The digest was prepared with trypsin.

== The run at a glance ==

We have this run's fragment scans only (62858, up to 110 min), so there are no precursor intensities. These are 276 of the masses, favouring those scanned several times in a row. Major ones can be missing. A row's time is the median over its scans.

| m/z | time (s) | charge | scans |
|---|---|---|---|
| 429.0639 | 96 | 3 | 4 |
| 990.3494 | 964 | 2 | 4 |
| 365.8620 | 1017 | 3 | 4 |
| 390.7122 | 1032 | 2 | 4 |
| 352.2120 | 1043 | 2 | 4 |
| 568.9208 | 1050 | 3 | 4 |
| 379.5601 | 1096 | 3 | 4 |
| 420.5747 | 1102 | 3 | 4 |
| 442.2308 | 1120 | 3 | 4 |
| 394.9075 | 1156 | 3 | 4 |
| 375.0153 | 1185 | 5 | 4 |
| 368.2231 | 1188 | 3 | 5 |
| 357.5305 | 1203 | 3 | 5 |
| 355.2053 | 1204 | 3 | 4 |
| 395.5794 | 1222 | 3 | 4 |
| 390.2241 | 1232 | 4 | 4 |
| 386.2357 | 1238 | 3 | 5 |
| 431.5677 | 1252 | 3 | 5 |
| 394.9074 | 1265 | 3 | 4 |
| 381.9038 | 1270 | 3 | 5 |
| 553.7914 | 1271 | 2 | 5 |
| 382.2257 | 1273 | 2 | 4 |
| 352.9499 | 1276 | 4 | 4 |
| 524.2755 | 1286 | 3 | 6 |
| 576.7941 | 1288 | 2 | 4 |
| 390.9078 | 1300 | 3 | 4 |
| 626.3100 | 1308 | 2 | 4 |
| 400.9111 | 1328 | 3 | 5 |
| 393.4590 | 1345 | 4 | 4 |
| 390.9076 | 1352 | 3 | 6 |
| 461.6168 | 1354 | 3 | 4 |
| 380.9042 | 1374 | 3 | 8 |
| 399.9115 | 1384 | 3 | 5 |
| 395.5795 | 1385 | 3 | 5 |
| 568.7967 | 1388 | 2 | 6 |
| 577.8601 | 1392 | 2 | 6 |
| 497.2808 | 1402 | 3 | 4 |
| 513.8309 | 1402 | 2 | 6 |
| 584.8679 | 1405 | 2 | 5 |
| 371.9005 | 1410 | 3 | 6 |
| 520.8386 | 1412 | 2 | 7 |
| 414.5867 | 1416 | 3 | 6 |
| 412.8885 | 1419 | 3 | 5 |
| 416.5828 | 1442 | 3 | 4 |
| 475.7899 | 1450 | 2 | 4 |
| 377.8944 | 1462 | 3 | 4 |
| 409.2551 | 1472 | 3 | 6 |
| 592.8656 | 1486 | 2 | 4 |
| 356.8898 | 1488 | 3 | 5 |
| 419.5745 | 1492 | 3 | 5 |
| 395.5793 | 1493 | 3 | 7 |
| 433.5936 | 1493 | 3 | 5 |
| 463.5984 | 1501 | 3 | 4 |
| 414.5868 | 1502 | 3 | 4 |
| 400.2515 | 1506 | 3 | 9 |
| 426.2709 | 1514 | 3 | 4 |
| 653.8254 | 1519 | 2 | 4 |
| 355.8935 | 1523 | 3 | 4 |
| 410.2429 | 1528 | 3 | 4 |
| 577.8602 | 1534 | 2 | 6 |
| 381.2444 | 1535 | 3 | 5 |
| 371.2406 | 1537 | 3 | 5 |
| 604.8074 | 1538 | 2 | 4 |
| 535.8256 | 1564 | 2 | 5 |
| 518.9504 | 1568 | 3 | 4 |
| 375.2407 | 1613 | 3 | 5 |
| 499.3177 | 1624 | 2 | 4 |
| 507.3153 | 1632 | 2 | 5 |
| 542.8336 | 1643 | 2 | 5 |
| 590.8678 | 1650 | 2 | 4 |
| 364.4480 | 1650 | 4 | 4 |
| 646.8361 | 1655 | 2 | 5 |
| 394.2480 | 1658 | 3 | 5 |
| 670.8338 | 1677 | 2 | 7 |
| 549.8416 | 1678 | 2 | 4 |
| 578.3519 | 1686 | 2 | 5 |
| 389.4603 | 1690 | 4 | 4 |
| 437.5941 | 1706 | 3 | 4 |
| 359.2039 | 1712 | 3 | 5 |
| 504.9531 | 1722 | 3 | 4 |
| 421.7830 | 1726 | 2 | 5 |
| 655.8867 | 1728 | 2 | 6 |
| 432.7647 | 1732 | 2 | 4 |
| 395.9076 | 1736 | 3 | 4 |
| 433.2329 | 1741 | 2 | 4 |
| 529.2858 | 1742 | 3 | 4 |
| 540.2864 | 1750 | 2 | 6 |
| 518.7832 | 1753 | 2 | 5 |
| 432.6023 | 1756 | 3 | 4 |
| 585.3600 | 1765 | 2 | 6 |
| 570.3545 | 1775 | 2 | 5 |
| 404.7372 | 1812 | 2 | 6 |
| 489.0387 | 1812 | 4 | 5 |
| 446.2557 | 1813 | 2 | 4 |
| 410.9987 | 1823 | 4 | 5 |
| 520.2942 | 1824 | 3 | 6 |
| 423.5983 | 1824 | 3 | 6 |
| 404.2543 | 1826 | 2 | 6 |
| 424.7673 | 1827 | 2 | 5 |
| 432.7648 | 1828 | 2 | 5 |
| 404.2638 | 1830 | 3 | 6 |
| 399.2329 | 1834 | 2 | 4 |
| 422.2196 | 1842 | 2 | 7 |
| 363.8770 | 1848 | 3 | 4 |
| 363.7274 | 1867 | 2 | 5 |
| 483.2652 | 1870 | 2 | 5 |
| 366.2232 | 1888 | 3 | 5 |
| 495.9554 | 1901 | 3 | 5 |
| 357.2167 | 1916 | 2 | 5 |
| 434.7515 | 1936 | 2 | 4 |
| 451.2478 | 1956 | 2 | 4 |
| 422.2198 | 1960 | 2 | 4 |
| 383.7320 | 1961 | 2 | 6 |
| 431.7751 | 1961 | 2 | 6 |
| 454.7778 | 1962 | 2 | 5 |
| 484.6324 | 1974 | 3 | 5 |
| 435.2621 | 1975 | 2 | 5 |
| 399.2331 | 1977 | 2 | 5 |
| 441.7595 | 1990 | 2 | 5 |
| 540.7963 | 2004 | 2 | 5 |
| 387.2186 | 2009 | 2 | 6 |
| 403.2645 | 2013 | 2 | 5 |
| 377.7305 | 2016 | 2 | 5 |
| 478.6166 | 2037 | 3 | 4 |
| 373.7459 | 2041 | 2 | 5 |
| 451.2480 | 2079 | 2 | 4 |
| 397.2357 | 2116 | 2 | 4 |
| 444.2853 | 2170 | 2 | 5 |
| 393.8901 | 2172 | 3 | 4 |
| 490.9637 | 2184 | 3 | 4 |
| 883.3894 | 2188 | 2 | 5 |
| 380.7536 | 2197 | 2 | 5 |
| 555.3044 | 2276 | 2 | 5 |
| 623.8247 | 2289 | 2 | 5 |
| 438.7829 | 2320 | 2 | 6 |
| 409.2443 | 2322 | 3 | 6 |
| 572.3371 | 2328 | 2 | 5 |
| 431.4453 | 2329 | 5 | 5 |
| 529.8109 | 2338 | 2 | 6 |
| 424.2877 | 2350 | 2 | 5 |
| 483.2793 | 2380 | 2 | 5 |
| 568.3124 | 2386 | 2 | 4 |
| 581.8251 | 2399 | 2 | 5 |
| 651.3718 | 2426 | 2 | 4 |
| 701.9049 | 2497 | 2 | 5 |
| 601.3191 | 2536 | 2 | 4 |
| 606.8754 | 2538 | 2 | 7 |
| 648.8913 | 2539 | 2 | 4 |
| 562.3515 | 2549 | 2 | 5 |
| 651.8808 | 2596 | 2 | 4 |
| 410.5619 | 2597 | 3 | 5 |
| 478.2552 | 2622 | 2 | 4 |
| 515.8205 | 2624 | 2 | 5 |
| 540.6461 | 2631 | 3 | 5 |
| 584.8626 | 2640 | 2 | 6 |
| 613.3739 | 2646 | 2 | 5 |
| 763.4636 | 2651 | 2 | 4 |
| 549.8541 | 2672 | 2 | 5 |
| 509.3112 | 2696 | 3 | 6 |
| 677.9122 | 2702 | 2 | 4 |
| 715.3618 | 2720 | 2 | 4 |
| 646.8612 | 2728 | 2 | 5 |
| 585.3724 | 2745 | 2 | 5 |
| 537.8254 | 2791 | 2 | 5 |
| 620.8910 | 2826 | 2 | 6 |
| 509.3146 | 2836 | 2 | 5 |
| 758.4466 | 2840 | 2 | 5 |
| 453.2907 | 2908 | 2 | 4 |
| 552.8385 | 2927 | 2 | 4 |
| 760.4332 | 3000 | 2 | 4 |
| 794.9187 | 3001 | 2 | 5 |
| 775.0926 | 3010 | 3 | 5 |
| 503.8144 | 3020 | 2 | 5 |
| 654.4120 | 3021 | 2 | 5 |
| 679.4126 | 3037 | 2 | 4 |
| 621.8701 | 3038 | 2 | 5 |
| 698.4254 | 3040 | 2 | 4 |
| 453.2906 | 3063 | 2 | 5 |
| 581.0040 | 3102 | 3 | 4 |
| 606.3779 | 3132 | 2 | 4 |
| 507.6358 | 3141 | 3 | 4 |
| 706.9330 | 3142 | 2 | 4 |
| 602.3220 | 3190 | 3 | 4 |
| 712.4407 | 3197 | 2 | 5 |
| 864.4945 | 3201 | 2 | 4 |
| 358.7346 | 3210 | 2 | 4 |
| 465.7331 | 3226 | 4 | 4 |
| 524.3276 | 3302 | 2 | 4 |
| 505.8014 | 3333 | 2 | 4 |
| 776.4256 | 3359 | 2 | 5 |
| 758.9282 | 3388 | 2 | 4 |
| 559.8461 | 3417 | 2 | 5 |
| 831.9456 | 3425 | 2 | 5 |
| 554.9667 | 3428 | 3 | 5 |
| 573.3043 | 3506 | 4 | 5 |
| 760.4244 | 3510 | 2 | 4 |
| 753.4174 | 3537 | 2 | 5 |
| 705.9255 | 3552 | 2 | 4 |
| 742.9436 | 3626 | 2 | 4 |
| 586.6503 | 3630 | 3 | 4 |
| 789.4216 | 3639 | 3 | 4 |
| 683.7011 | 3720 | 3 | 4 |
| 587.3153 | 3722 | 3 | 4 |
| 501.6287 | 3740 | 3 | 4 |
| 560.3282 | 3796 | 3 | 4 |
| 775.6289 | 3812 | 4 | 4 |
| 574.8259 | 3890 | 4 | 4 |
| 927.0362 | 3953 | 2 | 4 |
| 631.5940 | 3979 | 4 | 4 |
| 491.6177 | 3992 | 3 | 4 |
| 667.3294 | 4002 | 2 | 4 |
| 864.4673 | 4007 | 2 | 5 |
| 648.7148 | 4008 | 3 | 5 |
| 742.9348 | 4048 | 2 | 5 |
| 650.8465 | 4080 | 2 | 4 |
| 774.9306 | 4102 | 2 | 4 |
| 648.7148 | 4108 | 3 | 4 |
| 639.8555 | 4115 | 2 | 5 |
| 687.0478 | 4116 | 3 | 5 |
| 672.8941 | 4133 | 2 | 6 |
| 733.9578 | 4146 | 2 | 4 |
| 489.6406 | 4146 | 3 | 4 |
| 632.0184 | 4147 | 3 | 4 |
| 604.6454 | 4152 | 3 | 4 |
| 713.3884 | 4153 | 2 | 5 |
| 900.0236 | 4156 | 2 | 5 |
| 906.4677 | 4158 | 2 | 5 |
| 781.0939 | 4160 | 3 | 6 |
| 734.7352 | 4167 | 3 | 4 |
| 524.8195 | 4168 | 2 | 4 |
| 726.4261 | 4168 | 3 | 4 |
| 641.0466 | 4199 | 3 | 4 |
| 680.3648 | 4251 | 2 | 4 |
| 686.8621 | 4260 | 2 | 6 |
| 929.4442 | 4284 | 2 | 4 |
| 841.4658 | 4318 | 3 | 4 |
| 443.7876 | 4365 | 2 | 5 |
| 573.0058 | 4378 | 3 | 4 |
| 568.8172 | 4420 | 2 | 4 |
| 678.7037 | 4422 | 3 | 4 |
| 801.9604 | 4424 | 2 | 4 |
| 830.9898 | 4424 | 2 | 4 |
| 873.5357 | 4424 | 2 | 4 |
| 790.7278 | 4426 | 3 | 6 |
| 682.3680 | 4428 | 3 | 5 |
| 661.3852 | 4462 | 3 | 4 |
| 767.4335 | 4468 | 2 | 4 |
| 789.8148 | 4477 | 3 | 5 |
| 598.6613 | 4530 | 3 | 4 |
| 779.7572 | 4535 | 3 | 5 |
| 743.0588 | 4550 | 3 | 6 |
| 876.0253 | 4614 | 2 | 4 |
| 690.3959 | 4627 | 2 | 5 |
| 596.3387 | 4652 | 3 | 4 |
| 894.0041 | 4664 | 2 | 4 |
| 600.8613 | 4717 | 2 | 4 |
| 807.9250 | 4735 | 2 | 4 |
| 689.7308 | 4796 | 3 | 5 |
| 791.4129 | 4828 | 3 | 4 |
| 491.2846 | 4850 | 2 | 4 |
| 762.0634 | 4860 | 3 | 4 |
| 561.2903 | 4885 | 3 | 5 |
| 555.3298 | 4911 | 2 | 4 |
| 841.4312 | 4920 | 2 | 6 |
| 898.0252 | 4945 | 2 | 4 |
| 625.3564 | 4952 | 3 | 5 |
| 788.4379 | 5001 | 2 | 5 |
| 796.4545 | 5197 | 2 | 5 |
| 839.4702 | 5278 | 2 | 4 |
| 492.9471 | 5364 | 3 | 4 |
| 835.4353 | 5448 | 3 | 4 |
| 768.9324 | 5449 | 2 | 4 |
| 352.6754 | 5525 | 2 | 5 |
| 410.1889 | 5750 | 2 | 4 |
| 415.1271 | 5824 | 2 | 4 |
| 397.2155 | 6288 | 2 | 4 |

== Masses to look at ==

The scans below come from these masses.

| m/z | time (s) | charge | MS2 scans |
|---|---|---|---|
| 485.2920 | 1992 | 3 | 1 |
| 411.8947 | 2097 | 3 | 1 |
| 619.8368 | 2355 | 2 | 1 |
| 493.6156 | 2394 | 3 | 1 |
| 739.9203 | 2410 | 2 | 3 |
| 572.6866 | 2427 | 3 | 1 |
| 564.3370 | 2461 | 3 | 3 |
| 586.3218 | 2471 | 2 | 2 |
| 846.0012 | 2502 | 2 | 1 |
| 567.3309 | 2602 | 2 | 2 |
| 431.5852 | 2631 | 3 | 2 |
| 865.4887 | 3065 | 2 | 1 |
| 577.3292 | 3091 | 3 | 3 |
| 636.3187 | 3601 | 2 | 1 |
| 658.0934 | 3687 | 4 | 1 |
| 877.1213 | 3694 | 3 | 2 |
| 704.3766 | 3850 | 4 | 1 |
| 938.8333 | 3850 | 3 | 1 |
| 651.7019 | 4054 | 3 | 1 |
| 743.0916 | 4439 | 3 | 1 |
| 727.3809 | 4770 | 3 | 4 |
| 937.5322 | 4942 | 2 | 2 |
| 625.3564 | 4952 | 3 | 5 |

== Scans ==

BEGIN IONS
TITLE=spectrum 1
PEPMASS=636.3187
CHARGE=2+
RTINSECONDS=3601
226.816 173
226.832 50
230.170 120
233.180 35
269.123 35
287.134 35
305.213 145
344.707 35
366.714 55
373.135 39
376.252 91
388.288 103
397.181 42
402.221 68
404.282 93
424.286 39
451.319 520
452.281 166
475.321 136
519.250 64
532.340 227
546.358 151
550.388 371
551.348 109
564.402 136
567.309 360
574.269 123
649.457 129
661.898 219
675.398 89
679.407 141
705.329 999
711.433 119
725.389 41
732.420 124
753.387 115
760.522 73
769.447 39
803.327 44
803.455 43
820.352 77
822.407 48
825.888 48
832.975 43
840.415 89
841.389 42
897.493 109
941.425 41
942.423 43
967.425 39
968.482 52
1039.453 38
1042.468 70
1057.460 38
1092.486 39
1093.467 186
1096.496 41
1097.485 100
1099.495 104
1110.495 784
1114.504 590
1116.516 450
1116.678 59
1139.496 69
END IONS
What each peak is:
| m/z | ion |
|---|---|
| 519.250 | y4 |
| 705.329 | y5 |
| 820.352 | y6 |
| 452.281 | b1 |
| 567.309 | b2 |
| 753.387 | b3 |
| 840.415 | b4 |
| 968.482 | b5 |
| 287.134 | y2-NH3 |
| 803.327 | y6-NH3 |
| 822.407 | b4-H2O |
| 424.286 | a1 |
| 725.389 | a3 |
| 305.213 | cleaved tag |
Candidates, best first:
- [+304.2071]-FDWSQER - very strong, 99%

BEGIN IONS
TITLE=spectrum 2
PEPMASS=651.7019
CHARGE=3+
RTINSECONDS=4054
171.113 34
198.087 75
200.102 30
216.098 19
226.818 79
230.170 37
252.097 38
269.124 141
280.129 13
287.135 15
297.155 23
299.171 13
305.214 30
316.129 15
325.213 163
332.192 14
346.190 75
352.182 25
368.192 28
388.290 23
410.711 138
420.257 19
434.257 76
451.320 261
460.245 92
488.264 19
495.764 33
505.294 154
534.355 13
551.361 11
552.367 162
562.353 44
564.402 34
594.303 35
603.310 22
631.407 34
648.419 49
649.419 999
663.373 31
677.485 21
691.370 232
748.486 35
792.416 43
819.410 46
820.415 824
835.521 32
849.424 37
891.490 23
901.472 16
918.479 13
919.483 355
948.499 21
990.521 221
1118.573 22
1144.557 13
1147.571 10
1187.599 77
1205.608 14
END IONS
What each peak is:
| m/z | ion |
|---|---|
| 451.320 | y1 |
| 552.367 | y2 |
| 649.419 | y3 |
| 325.213 | y3^2 |
| 748.486 | y4 |
| 835.521 | y5 |
| 434.257 | b1 |
| 505.294 | b2 |
| 691.370 | b3 |
| 820.415 | b4 |
| 919.483 | b5 |
| 990.521 | b6 |
| 1118.573 | b7 |
| 1205.608 | b8 |
| 534.355 | y2-H2O |
| 631.407 | y3-H2O |
| 901.472 | b5-H2O |
| 1187.599 | b8-H2O |
| 663.373 | a3 |
| 792.416 | a4 |
| 891.490 | a5 |
| 171.113 | internal VA |
| 198.087 | internal QS-H2O |
| 200.102 | internal AQ |
| 216.098 | internal QS |
| 269.124 | internal AQS-H2O |
| 287.135 | internal AQS |
| 299.171 | internal VAQ |
| 316.129 | internal WE |
| 305.214 | cleaved tag |
Candidates, best first:
- [+304.2071]-EAWEVAQSVPTK[+304.2071] - very strong, 99%

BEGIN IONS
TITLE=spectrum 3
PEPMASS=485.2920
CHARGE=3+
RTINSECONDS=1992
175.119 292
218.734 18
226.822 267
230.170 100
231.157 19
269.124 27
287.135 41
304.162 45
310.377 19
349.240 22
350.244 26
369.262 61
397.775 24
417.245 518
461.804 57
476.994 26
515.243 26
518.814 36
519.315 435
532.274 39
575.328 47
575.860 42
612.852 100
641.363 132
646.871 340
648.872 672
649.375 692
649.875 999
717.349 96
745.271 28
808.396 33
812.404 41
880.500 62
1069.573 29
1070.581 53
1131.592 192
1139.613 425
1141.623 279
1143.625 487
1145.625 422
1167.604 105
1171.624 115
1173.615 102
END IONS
What each peak is:
| m/z | ion |
|---|---|
| 175.119 | y1 |
| 304.162 | y2 |
| 417.245 | y3 |
| 532.274 | y4 |
| 717.349 | y6 |
| 369.262 | b1^2 |
| 397.775 | b2^2 |
| 461.804 | b3^2 |
| 519.315 | b4^2 |
| 575.860 | b5^2 |
| 287.135 | y2-NH3 |
| 515.243 | y4-NH3 |
Candidates, best first:
- [+304.2071]-K[+304.2071]GQDIER - very strong, 99%

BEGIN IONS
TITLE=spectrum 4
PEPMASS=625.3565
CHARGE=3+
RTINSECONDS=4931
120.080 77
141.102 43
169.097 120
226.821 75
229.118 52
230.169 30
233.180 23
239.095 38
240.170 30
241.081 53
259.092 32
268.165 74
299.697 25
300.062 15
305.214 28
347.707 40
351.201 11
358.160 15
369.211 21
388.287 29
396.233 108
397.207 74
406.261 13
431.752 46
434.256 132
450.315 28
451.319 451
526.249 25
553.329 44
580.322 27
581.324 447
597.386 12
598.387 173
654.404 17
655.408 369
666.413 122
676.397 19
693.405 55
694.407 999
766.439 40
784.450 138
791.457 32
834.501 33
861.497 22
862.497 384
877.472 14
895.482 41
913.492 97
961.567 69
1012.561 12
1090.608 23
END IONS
What each peak is:
| m/z | ion |
|---|---|
| 451.319 | y1 |
| 598.387 | y2 |
| 299.697 | y2^2 |
| 655.408 | y3 |
| 784.450 | y4 |
| 913.492 | y5 |
| 1012.561 | y6 |
| 434.256 | b1 |
| 581.324 | b2 |
| 694.407 | b3 |
| 791.457 | b4 |
| 862.497 | b5 |
| 961.567 | b6 |
| 1090.608 | b7 |
| 766.439 | y4-H2O |
| 895.482 | y5-H2O |
| 676.397 | b3-H2O |
| 406.261 | a1 |
| 553.329 | a2 |
| 666.413 | a3 |
| 834.501 | a5 |
| 141.102 | internal PA-CO |
| 169.097 | internal PA |
| 229.118 | internal VE |
| 241.081 | internal EE-H2O |
| 259.092 | internal EE |
| 268.165 | internal PAV |
| 358.160 | internal VEE |
| 397.207 | internal PAVE |
| 526.249 | internal PAVEE |
| 120.080 | immonium F |
| 305.214 | cleaved tag |
Candidates, best first:
- [+304.2071]-EFIPAVEEGFK[+304.2071] - very strong, 99%

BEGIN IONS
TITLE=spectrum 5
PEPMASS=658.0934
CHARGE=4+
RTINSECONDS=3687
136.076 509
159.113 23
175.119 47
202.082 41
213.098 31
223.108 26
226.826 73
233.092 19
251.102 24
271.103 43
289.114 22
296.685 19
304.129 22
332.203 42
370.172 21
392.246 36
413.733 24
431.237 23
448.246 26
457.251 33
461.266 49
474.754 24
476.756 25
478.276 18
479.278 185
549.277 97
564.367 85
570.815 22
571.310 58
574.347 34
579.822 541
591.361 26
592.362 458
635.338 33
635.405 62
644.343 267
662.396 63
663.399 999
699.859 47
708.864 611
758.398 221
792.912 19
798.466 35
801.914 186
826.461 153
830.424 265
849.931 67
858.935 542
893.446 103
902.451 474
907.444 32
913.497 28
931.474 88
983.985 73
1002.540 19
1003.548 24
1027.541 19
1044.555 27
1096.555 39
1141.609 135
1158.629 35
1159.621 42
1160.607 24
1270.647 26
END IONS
What each peak is:
| m/z | ion |
|---|---|
| 175.119 | y1 |
| 549.277 | y4 |
| 431.237 | y7^2 |
| 474.754 | y8^2 |
| 1158.629 | y10 |
| 579.822 | y10^2 |
| 644.343 | y11^2 |
| 708.864 | y12^2 |
| 758.398 | y13^2 |
| 801.914 | y14^2 |
| 830.424 | y15^2 |
| 858.935 | y16^2 |
| 902.451 | y17^2 |
| 983.985 | y18^2 |
| 392.246 | b1 |
| 479.278 | b2 |
| 592.362 | b3 |
| 663.399 | b4 |
| 826.461 | b5 |
| 913.497 | b6 |
| 1027.541 | b8 |
| 931.474 | y8-NH3 |
| 1044.555 | y9-NH3 |
| 1141.609 | y10-NH3 |
| 570.815 | y10-H2O^2 |
| 571.310 | y10-NH3^2 |
| 1270.647 | y11-NH3 |
| 635.338 | y11-H2O^2 |
| 699.859 | y12-H2O^2 |
| 792.912 | y14-H2O^2 |
| 849.931 | y16-H2O^2 |
| 893.446 | y17-H2O^2 |
| 461.266 | b2-H2O |
| 574.347 | b3-H2O |
| 1096.555 | b9-H2O |
| 564.367 | a3 |
| 635.405 | a4 |
| 798.466 | a5 |
| 202.082 | internal SGG |
| 223.108 | internal YS-CO |
| 233.092 | internal YS-H2O |
| 251.102 | internal YS |
| 289.114 | internal SGGS |
| 136.076 | immonium Y |
Candidates, best first:
- [+304.2071]-SSLAYSGGSVEEPLSGVRPNYR - very strong, 99%

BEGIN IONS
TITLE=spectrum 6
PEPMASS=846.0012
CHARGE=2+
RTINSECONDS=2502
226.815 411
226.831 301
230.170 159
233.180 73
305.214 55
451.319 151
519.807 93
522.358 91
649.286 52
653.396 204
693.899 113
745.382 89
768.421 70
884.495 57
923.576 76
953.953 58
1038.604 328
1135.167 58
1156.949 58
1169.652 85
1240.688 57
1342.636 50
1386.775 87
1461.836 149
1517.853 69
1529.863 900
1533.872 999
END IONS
What each peak is:
| m/z | ion |
|---|---|
| 451.319 | y1 |
| 522.358 | y2 |
| 653.396 | y3 |
| 768.421 | y4 |
| 923.576 | b3 |
| 1038.604 | b4 |
| 519.807 | b4^2 |
| 1169.652 | b5 |
| 1240.688 | b6 |
| 305.214 | cleaved tag |
Candidates, best first:
- [+304.2071]-GEK[+304.2071]DMAK[+304.2071] - moderate, 75%
- other - very weak, 25%

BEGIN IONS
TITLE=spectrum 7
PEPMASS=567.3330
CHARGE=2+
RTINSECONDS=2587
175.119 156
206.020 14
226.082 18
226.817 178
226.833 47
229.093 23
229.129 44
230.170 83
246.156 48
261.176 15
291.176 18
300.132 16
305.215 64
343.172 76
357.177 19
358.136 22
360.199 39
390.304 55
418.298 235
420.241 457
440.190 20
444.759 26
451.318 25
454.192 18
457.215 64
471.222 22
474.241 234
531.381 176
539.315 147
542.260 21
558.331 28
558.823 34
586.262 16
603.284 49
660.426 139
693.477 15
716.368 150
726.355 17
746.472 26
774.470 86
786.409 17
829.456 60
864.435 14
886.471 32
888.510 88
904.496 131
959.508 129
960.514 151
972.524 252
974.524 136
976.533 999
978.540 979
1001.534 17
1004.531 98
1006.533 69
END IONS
What each peak is:
| m/z | ion |
|---|---|
| 175.119 | y1 |
| 246.156 | y2 |
| 360.199 | y3 |
| 474.241 | y4 |
| 603.284 | y5 |
| 716.368 | y6 |
| 418.298 | b1 |
| 531.381 | b2 |
| 660.426 | b3 |
| 774.470 | b4 |
| 888.510 | b5 |
| 229.129 | y2-NH3 |
| 343.172 | y3-NH3 |
| 457.215 | y4-NH3 |
| 586.262 | y5-NH3 |
| 390.304 | a1 |
| 746.472 | a4 |
| 558.331 | precursor-H2O^2 |
| 558.823 | precursor-NH3^2 |
| 300.132 | internal NNA |
| 357.177 | internal IEN |
| 358.136 | internal ENN |
| 471.222 | internal IENN |
| 305.215 | cleaved tag |
Candidates, best first:
- [+304.2071]-LIENNAR - very strong, 99%

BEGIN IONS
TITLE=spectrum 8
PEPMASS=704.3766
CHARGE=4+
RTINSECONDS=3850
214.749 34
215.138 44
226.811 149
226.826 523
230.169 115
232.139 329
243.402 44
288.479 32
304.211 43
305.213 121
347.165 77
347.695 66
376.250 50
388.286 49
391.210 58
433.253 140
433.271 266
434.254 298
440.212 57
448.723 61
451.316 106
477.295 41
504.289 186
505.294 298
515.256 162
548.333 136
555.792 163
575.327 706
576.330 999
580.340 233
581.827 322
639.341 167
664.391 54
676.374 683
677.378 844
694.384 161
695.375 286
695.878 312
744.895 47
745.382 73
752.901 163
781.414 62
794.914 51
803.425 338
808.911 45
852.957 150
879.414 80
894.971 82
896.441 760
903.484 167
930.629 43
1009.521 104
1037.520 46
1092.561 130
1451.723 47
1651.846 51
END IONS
What each peak is:
| m/z | ion |
|---|---|
| 232.139 | y2 |
| 347.165 | y3 |
| 515.256 | y5 |
| 581.827 | y9^2 |
| 639.341 | y10^2 |
| 695.878 | y11^2 |
| 752.901 | y12^2 |
| 803.425 | y13^2 |
| 852.957 | y14^2 |
| 903.484 | y15^2 |
| 433.271 | b1 |
| 580.340 | b2 |
| 694.384 | b3 |
| 781.414 | b4 |
| 896.441 | b5 |
| 1009.521 | b6 |
| 794.914 | y13-NH3^2 |
| 894.971 | y15-NH3^2 |
| 676.374 | b3-H2O |
| 879.414 | b5-NH3 |
| 1092.561 | b7-H2O |
| 215.138 | internal IT |
| 305.213 | cleaved tag |
Candidates, best first:
- [+304.2071]-QFNSDITVTNLDGTGK[+304.2071]PAN[+0.9840]GR - very strong, 99%

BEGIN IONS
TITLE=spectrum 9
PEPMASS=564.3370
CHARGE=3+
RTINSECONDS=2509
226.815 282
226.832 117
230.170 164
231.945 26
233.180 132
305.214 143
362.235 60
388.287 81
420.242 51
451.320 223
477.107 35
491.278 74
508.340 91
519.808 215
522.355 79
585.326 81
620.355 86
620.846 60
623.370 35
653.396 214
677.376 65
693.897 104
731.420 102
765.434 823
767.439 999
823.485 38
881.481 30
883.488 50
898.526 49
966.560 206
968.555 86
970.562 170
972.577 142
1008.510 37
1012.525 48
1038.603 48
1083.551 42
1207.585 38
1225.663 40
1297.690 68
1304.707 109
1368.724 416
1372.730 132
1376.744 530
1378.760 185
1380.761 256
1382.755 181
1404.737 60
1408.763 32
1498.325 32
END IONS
What each peak is:
| m/z | ion |
|---|---|
| 451.320 | y1 |
| 522.355 | y2 |
| 653.396 | y3 |
| 362.235 | b1 |
| 491.278 | b2 |
| 1038.603 | b4 |
| 519.808 | b4^2 |
| 585.326 | b5^2 |
| 620.846 | b6^2 |
| 305.214 | cleaved tag |
Candidates, best first:
- [+304.2071]-GEK[+304.2071]DMAK[+304.2071] - moderate, 75%
- other - very weak, 25%

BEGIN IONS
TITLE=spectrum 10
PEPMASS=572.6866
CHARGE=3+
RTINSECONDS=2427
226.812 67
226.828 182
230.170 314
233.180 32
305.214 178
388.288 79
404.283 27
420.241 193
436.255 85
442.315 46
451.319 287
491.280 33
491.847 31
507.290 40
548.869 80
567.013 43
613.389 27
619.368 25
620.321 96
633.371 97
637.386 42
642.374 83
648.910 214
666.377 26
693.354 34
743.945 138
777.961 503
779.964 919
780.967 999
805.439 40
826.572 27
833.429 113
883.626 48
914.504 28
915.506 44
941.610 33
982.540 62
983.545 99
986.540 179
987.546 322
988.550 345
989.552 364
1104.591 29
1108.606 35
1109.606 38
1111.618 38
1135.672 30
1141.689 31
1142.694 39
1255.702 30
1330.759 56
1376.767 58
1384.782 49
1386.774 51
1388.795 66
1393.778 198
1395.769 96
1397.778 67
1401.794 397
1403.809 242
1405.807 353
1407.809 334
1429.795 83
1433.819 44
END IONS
What each peak is:
| m/z | ion |
|---|---|
| 451.319 | y1 |
| 883.626 | y2 |
| 442.315 | y2^2 |
| 491.847 | y3^2 |
| 548.869 | y4^2 |
| 613.389 | y5^2 |
| 648.910 | y6^2 |
| 420.241 | b1 |
| 491.280 | b2 |
| 620.321 | b3 |
| 833.429 | b5 |
| 633.371 | b6^2 |
| 805.439 | a5 |
| 567.013 | precursor-NH3^3 |
| 305.214 | cleaved tag |
Candidates, best first:
- [+304.2071]-DAENVK[+304.2071]K[+304.2071] - strong, 90%

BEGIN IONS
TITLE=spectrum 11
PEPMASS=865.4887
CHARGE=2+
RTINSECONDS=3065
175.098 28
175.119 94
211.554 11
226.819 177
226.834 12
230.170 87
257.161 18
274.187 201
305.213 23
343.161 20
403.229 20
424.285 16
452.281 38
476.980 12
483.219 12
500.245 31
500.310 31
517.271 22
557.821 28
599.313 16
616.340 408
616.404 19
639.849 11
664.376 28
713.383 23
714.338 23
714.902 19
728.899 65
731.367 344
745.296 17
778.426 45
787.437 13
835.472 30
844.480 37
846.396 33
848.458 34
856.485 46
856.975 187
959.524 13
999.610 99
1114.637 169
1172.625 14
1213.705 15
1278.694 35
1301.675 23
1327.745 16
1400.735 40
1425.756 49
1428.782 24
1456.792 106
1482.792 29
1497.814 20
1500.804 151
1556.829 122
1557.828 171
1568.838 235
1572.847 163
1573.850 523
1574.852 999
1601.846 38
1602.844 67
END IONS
What each peak is:
| m/z | ion |
|---|---|
| 175.119 | y1 |
| 274.187 | y2 |
| 403.229 | y3 |
| 517.271 | y4 |
| 616.340 | y5 |
| 731.367 | y6 |
| 846.396 | y7 |
| 1278.694 | y8 |
| 639.849 | y8^2 |
| 452.281 | b1 |
| 999.610 | b3 |
| 1114.637 | b4 |
| 557.821 | b4^2 |
| 1213.705 | b5 |
| 1327.745 | b6 |
| 664.376 | b6^2 |
| 1456.792 | b7 |
| 728.899 | b7^2 |
| 778.426 | b8^2 |
| 257.161 | y2-NH3 |
| 500.245 | y4-NH3 |
| 599.313 | y5-NH3 |
| 714.338 | y6-NH3 |
| 424.285 | a1 |
| 856.485 | precursor-H2O^2 |
| 856.975 | precursor-NH3^2 |
| 343.161 | internal VNE |
| 305.213 | cleaved tag |
Candidates, best first:
- [+304.2071]-FK[+304.2071]DDVNEVR - very strong, 99%

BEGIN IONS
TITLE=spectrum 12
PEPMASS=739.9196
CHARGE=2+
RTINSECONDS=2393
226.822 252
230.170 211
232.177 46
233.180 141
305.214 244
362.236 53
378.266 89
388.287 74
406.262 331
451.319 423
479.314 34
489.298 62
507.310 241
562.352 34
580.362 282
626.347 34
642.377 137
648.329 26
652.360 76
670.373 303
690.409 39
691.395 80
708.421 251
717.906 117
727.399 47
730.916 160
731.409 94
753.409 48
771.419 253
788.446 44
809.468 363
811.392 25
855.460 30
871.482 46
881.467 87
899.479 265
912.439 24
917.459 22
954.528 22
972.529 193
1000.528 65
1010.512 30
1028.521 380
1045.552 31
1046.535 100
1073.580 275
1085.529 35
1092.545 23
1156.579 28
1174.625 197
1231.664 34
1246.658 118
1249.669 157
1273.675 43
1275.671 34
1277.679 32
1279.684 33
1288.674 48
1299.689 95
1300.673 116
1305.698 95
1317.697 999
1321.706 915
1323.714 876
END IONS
What each peak is:
| m/z | ion |
|---|---|
| 451.319 | y1 |
| 580.362 | y2 |
| 708.421 | y3 |
| 809.468 | y4 |
| 972.529 | y5 |
| 1073.580 | y6 |
| 406.262 | b1 |
| 507.310 | b2 |
| 670.373 | b3 |
| 771.419 | b4 |
| 899.479 | b5 |
| 1028.521 | b6 |
| 562.352 | y2-H2O |
| 690.409 | y3-H2O |
| 691.395 | y3-NH3 |
| 954.528 | y5-H2O |
| 489.298 | b2-H2O |
| 652.360 | b3-H2O |
| 753.409 | b4-H2O |
| 881.467 | b5-H2O |
| 1010.512 | b6-H2O |
| 378.266 | a1 |
| 479.314 | a2 |
| 642.377 | a3 |
| 871.482 | a5 |
| 1000.528 | a6 |
| 730.916 | precursor-H2O^2 |
| 731.409 | precursor-NH3^2 |
| 305.214 | cleaved tag |
Candidates, best first:
- [+304.2071]-TTYTQEK[+304.2071] - very strong, 99%

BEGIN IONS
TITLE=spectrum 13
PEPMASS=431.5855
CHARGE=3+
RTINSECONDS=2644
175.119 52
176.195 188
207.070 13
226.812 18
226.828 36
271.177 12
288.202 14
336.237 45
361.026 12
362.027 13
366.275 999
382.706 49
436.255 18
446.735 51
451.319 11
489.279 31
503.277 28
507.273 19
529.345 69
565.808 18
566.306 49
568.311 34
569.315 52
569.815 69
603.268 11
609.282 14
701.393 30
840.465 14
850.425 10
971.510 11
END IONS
What each peak is:
| m/z | ion |
|---|---|
| 175.119 | y1 |
| 288.202 | y2 |
| 529.345 | y4 |
| 701.393 | y6 |
| 436.255 | b1 |
| 382.706 | b4^2 |
| 446.735 | b5^2 |
| 503.277 | b6^2 |
| 271.177 | y2-NH3 |
| 840.465 | y7-NH3 |
Candidates, best first:
- [+304.2071]-MRGDQLIR - very strong, 99%

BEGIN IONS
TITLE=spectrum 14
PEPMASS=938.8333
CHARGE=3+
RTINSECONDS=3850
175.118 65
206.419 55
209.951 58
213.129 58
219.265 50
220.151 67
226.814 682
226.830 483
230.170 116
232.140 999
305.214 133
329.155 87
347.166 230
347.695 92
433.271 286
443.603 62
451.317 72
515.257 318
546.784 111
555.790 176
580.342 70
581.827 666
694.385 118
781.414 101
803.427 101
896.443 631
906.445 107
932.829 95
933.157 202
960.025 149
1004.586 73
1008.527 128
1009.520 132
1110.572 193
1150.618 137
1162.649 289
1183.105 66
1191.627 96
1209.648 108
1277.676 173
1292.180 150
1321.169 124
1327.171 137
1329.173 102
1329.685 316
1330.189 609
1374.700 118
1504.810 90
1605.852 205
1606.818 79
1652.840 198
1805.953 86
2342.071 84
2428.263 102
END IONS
The same neutral mass as scan 8, at another charge and at about the same time. Shared peaks include scan 8's b4, b5, b6, y2, y3, y5, y9^2 and y13^2.
What each peak is:
| m/z | ion |
|---|---|
| 175.118 | y1 |
| 232.140 | y2 |
| 347.166 | y3 |
| 515.257 | y5 |
| 1004.586 | y7 |
| 1162.649 | y9 |
| 581.827 | y9^2 |
| 1277.676 | y10 |
| 1504.810 | y12 |
| 1605.852 | y13 |
| 803.427 | y13^2 |
| 1805.953 | y15 |
| 960.025 | y16^2 |
| 433.271 | b1 |
| 580.342 | b2 |
| 694.385 | b3 |
| 781.414 | b4 |
| 896.443 | b5 |
| 1009.520 | b6 |
| 1110.572 | b7 |
| 1209.648 | b8 |
| 1652.840 | b12 |
| 1150.618 | b16^2 |
| 1292.180 | b19^2 |
| 329.155 | y3-H2O |
| 1008.527 | y17-H2O^2 |
| 1183.105 | y20-NH3^2 |
| 932.829 | precursor-H2O^3 |
| 933.157 | precursor-NH3^3 |
| 305.214 | cleaved tag |
Candidates, best first:
- [+304.2071]-QFNSDITVTNLDGTGK[+304.2071]PAN[+0.9840]GR - very strong, 99%

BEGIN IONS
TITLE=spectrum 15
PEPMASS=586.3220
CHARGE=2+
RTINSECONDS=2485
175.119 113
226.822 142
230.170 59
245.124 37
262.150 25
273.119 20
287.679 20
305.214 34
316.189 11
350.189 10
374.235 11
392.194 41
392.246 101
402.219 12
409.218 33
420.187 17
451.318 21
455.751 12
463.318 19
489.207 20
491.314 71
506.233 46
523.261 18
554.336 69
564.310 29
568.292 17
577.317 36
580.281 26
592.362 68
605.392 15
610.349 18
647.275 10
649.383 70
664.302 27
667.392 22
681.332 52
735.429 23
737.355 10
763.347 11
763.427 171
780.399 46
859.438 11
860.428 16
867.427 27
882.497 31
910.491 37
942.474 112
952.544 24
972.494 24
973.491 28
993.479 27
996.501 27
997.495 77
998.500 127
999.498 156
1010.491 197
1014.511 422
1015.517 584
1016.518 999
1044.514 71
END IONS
What each peak is:
| m/z | ion |
|---|---|
| 175.119 | y1 |
| 262.150 | y2 |
| 409.218 | y3 |
| 523.261 | y4 |
| 580.281 | y5 |
| 681.332 | y6 |
| 780.399 | y7 |
| 392.246 | b1 |
| 491.314 | b2 |
| 592.362 | b3 |
| 649.383 | b4 |
| 763.427 | b5 |
| 910.491 | b6 |
| 245.124 | y2-NH3 |
| 392.194 | y3-NH3 |
| 506.233 | y4-NH3 |
| 664.302 | y6-NH3 |
| 463.318 | a2 |
| 735.429 | a5 |
| 882.497 | a6 |
| 577.317 | precursor-H2O^2 |
| 273.119 | internal TGN |
| 420.187 | internal TGNF |
| 305.214 | cleaved tag |
Candidates, best first:
- [+304.2071]-SVTGNFSR - very strong, 99%

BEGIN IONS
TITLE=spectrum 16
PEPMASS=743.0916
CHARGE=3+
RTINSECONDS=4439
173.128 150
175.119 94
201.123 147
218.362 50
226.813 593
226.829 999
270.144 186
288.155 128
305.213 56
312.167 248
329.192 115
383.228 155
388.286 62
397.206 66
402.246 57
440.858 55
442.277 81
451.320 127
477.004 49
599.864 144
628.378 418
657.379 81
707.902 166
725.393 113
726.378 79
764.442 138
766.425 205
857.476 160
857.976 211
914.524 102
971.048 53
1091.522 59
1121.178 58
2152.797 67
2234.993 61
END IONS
What each peak is:
| m/z | ion |
|---|---|
| 451.320 | y1 |
| 766.425 | y4 |
| 599.864 | y5^2 |
| 657.379 | y6^2 |
| 707.902 | y7^2 |
| 764.442 | y8^2 |
| 857.476 | y10^2 |
| 201.123 | b2 |
| 288.155 | b3 |
| 914.524 | b9 |
| 270.144 | b3-H2O |
| 383.228 | b4-H2O |
| 173.128 | a2 |
| 305.213 | cleaved tag |
| 857.976 | y10^2 isotope |
Candidates, best first:
- TVSLLGEITDK[+304.2071]GEEK[+304.2071] - very strong, 99%

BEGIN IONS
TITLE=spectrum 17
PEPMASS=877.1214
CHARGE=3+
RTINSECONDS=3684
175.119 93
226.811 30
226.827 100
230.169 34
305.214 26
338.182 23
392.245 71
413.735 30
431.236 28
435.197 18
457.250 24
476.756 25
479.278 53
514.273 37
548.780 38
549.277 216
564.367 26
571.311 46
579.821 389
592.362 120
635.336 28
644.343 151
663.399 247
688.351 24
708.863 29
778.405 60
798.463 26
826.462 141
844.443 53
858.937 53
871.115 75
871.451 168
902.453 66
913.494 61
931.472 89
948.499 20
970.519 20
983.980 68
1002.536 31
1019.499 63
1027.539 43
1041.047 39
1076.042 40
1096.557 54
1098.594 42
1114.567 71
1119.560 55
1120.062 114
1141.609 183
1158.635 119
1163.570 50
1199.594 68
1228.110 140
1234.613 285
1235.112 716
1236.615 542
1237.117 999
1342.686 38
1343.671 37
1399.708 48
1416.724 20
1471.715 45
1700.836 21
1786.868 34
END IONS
Same neutral mass as scan 5, in a different charge state and at about the same time. Recurring here: that scan's y7^2, y10, y10^2, y11^2, y12^2, y16^2, y17^2 and y18^2.
What each peak is:
| m/z | ion |
|---|---|
| 175.119 | y1 |
| 338.182 | y2 |
| 549.277 | y4 |
| 431.236 | y7^2 |
| 948.499 | y8 |
| 1158.635 | y10 |
| 579.821 | y10^2 |
| 644.343 | y11^2 |
| 1416.724 | y12 |
| 708.863 | y12^2 |
| 858.937 | y16^2 |
| 902.453 | y17^2 |
| 983.980 | y18^2 |
| 1019.499 | y19^2 |
| 1076.042 | y20^2 |
| 1119.560 | y21^2 |
| 392.245 | b1 |
| 479.278 | b2 |
| 592.362 | b3 |
| 663.399 | b4 |
| 826.462 | b5 |
| 913.494 | b6 |
| 970.519 | b7 |
| 1027.539 | b8 |
| 1114.567 | b9 |
| 1342.686 | b11 |
| 1471.715 | b12 |
| 1041.047 | b18^2 |
| 435.197 | y3-NH3 |
| 688.351 | y5-NH3 |
| 844.443 | y7-NH3 |
| 931.472 | y8-NH3 |
| 1141.609 | y10-NH3 |
| 571.311 | y10-NH3^2 |
| 635.336 | y11-H2O^2 |
| 1786.868 | y17-NH3 |
| 1096.557 | b9-H2O |
| 564.367 | a3 |
| 798.463 | a5 |
| 871.115 | precursor-H2O^3 |
| 871.451 | precursor-NH3^3 |
| 305.214 | cleaved tag |
| 1120.062 | y21^2 isotope |
Candidates, best first:
- [+304.2071]-SSLAYSGGSVEEPLSGVRPNYR - very strong, 99%

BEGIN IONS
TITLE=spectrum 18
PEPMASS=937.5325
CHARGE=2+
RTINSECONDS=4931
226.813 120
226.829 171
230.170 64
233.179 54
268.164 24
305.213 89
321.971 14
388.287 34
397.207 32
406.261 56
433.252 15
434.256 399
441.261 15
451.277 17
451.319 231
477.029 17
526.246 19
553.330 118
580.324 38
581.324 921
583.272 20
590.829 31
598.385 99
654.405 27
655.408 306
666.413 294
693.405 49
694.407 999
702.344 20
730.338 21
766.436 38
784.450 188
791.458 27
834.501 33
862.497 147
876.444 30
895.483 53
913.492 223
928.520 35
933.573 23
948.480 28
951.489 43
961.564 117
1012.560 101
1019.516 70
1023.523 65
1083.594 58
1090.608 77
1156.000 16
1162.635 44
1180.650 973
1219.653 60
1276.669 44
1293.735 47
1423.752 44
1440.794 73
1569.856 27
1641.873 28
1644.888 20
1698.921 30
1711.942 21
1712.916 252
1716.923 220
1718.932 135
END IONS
Same neutral mass as scan 4, at another charge and at about the same time. Recurring here: that scan's b6, b7, y1, y2, y3, y4, y5 and y6.
What each peak is:
| m/z | ion |
|---|---|
| 451.319 | y1 |
| 598.385 | y2 |
| 655.408 | y3 |
| 784.450 | y4 |
| 913.492 | y5 |
| 1012.560 | y6 |
| 1083.594 | y7 |
| 1180.650 | y8 |
| 590.829 | y8^2 |
| 1293.735 | y9 |
| 1440.794 | y10 |
| 434.256 | b1 |
| 581.324 | b2 |
| 694.407 | b3 |
| 791.458 | b4 |
| 862.497 | b5 |
| 961.564 | b6 |
| 1090.608 | b7 |
| 1219.653 | b8 |
| 1276.669 | b9 |
| 766.436 | y4-H2O |
| 895.483 | y5-H2O |
| 1162.635 | y8-H2O |
| 406.261 | a1 |
| 553.330 | a2 |
| 666.413 | a3 |
| 834.501 | a5 |
| 933.573 | a6 |
| 928.520 | precursor-H2O^2 |
| 268.164 | internal PAV |
| 397.207 | internal PAVE |
| 526.246 | internal PAVEE |
| 583.272 | internal PAVEEG |
| 305.213 | cleaved tag |
Candidates, best first:
- [+304.2071]-EFIPAVEEGFK[+304.2071] - very strong, 99%

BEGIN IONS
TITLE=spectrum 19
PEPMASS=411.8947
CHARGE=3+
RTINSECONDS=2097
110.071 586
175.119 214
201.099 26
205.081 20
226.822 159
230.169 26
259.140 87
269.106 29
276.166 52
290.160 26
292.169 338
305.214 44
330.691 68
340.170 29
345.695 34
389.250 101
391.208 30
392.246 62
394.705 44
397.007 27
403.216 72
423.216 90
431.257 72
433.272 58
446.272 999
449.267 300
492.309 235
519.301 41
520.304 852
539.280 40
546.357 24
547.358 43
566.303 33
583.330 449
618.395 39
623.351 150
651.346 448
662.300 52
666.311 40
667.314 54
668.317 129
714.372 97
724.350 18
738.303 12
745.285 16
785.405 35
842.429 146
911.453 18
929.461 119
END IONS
What each peak is:
| m/z | ion |
|---|---|
| 175.119 | y1 |
| 276.166 | y2 |
| 389.250 | y3 |
| 446.272 | y4 |
| 583.330 | y5 |
| 292.169 | y5^2 |
| 714.372 | y6 |
| 785.405 | y7 |
| 842.429 | y8 |
| 392.246 | b1 |
| 449.267 | b2 |
| 520.304 | b3 |
| 651.346 | b4 |
| 394.705 | b5^2 |
| 423.216 | b6^2 |
| 259.140 | y2-NH3 |
| 566.303 | y5-NH3 |
| 431.257 | b2-H2O |
| 492.309 | a3 |
| 623.351 | a4 |
| 269.106 | internal MH |
| 110.071 | immonium H |
| 305.214 | cleaved tag |
Candidates, best first:
- [+304.2071]-SGAMHGLTR - very strong, 99%

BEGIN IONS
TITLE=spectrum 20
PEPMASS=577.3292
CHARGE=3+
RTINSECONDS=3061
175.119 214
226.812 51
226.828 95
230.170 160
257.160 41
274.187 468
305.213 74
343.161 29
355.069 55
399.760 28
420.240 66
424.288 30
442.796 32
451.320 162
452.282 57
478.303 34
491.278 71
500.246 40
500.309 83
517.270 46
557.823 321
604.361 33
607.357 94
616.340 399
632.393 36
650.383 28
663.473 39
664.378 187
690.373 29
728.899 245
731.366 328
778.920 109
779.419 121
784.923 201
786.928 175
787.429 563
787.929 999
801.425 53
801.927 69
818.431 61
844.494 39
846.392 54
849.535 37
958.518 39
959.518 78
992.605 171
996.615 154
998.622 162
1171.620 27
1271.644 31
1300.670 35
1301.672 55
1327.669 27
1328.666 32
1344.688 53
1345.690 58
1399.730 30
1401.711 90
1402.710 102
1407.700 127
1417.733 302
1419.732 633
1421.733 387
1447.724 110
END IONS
Same neutral mass as scan 11, in a different charge state and at about the same time. The peaks in common include that scan's b6^2, b7^2, y1, y2, y4, y5, y6 and y7.
What each peak is:
| m/z | ion |
|---|---|
| 175.119 | y1 |
| 274.187 | y2 |
| 517.270 | y4 |
| 616.340 | y5 |
| 731.366 | y6 |
| 846.392 | y7 |
| 452.282 | b1 |
| 442.796 | b2^2 |
| 500.309 | b3^2 |
| 557.823 | b4^2 |
| 607.357 | b5^2 |
| 664.378 | b6^2 |
| 728.899 | b7^2 |
| 257.160 | y2-NH3 |
| 500.246 | y4-NH3 |
| 424.288 | a1 |
| 343.161 | internal VNE |
| 305.213 | cleaved tag |
Candidates, best first:
- [+304.2071]-FK[+304.2071]DDVNEVR - very strong, 99%

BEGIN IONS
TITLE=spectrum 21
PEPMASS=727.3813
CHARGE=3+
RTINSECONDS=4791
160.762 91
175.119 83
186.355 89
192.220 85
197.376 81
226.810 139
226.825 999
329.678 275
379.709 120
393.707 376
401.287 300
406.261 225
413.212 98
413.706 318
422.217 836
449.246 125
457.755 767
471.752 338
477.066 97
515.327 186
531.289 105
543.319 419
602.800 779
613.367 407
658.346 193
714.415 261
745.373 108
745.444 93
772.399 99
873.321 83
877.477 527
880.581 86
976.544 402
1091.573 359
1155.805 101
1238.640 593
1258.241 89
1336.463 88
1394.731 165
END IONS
What each peak is:
| m/z | ion |
|---|---|
| 175.119 | y1 |
| 401.287 | y3 |
| 613.367 | y5 |
| 714.415 | y6 |
| 877.477 | y7 |
| 976.544 | y8 |
| 1091.573 | y9 |
| 1238.640 | y10 |
| 1394.731 | y12 |
| 406.261 | b1 |
| 543.319 | b2 |
| 658.346 | b3 |
| 329.678 | b3^2 |
| 393.707 | b4^2 |
| 422.217 | b5^2 |
| 471.752 | b6^2 |
| 602.800 | b8^2 |
| 413.212 | b5-H2O^2 |
| 413.706 | b5-NH3^2 |
| 515.327 | a2 |
Candidates, best first:
- [+304.2071]-THN[+0.9840]QGVFDVYTPDILR - very strong, 99%

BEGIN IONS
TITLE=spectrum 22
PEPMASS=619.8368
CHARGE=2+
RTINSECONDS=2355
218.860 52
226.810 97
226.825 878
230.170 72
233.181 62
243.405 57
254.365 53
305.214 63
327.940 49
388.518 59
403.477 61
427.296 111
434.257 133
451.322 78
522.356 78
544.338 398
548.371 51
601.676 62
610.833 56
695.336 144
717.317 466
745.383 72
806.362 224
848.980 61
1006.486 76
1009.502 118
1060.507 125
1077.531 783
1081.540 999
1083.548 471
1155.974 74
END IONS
What each peak is: nothing assigned
Candidates, best first: unidentified

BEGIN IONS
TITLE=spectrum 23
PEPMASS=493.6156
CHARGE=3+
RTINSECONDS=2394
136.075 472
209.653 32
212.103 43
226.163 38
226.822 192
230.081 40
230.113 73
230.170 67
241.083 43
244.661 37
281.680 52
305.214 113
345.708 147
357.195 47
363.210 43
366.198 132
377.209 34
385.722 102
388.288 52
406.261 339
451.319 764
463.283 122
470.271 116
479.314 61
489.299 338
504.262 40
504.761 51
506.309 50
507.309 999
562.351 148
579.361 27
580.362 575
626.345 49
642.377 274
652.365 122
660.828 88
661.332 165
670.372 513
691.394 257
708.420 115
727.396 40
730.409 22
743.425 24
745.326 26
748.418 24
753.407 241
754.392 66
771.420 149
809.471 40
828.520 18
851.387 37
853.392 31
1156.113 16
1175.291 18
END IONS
Same neutral mass as scan 12, in a different charge state and at about the same time. Shared peaks include that scan's b1, b2, b3, b4, y1, y2, y3 and y4.
What each peak is:
| m/z | ion |
|---|---|
| 451.319 | y1 |
| 226.163 | y1^2 |
| 580.362 | y2 |
| 708.420 | y3 |
| 809.471 | y4 |
| 406.261 | b1 |
| 507.309 | b2 |
| 670.372 | b3 |
| 771.420 | b4 |
| 562.351 | y2-H2O |
| 281.680 | y2-H2O^2 |
| 691.394 | y3-NH3 |
| 345.708 | y3-H2O^2 |
| 489.299 | b2-H2O |
| 652.365 | b3-H2O |
| 753.407 | b4-H2O |
| 479.314 | a2 |
| 642.377 | a3 |
| 743.425 | a4 |
| 212.103 | internal TQ-H2O |
| 230.113 | internal TQ |
| 136.075 | immonium Y |
| 305.214 | cleaved tag |
Candidates, best first:
- [+304.2071]-TTYTQEK[+304.2071] - very strong, 99%

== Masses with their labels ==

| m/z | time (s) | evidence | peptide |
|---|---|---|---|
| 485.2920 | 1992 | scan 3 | [+304.2071]-K[+304.2071]GQDIER |
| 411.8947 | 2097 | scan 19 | [+304.2071]-SGAMHGLTR |
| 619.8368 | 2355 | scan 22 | not assigned |
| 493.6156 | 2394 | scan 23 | [+304.2071]-TTYTQEK[+304.2071] |
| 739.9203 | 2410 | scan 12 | [+304.2071]-TTYTQEK[+304.2071] |
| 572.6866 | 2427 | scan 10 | [+304.2071]-DAENVK[+304.2071]K[+304.2071] |
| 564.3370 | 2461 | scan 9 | [+304.2071]-GEK[+304.2071]DMAK[+304.2071] (uncertain) |
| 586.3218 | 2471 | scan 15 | [+304.2071]-SVTGNFSR |
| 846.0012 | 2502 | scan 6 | [+304.2071]-GEK[+304.2071]DMAK[+304.2071] (uncertain) |
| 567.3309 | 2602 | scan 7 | [+304.2071]-LIENNAR |
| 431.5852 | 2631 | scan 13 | [+304.2071]-MRGDQLIR |
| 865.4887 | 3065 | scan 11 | [+304.2071]-FK[+304.2071]DDVNEVR |
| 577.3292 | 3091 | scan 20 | [+304.2071]-FK[+304.2071]DDVNEVR |
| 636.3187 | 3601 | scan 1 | [+304.2071]-FDWSQER |
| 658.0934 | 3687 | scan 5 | [+304.2071]-SSLAYSGGSVEEPLSGVRPNYR |
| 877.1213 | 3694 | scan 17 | [+304.2071]-SSLAYSGGSVEEPLSGVRPNYR |
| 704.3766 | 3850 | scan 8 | [+304.2071]-QFNSDITVTNLDGTGK[+304.2071]PAN[+0.9840]GR |
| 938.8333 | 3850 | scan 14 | [+304.2071]-QFNSDITVTNLDGTGK[+304.2071]PAN[+0.9840]GR |
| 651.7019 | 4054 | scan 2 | [+304.2071]-EAWEVAQSVPTK[+304.2071] |
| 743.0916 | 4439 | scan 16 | TVSLLGEITDK[+304.2071]GEEK[+304.2071] |
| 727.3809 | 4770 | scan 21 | [+304.2071]-THN[+0.9840]QGVFDVYTPDILR |
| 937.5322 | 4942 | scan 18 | [+304.2071]-EFIPAVEEGFK[+304.2071] |
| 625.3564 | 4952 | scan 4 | [+304.2071]-EFIPAVEEGFK[+304.2071] |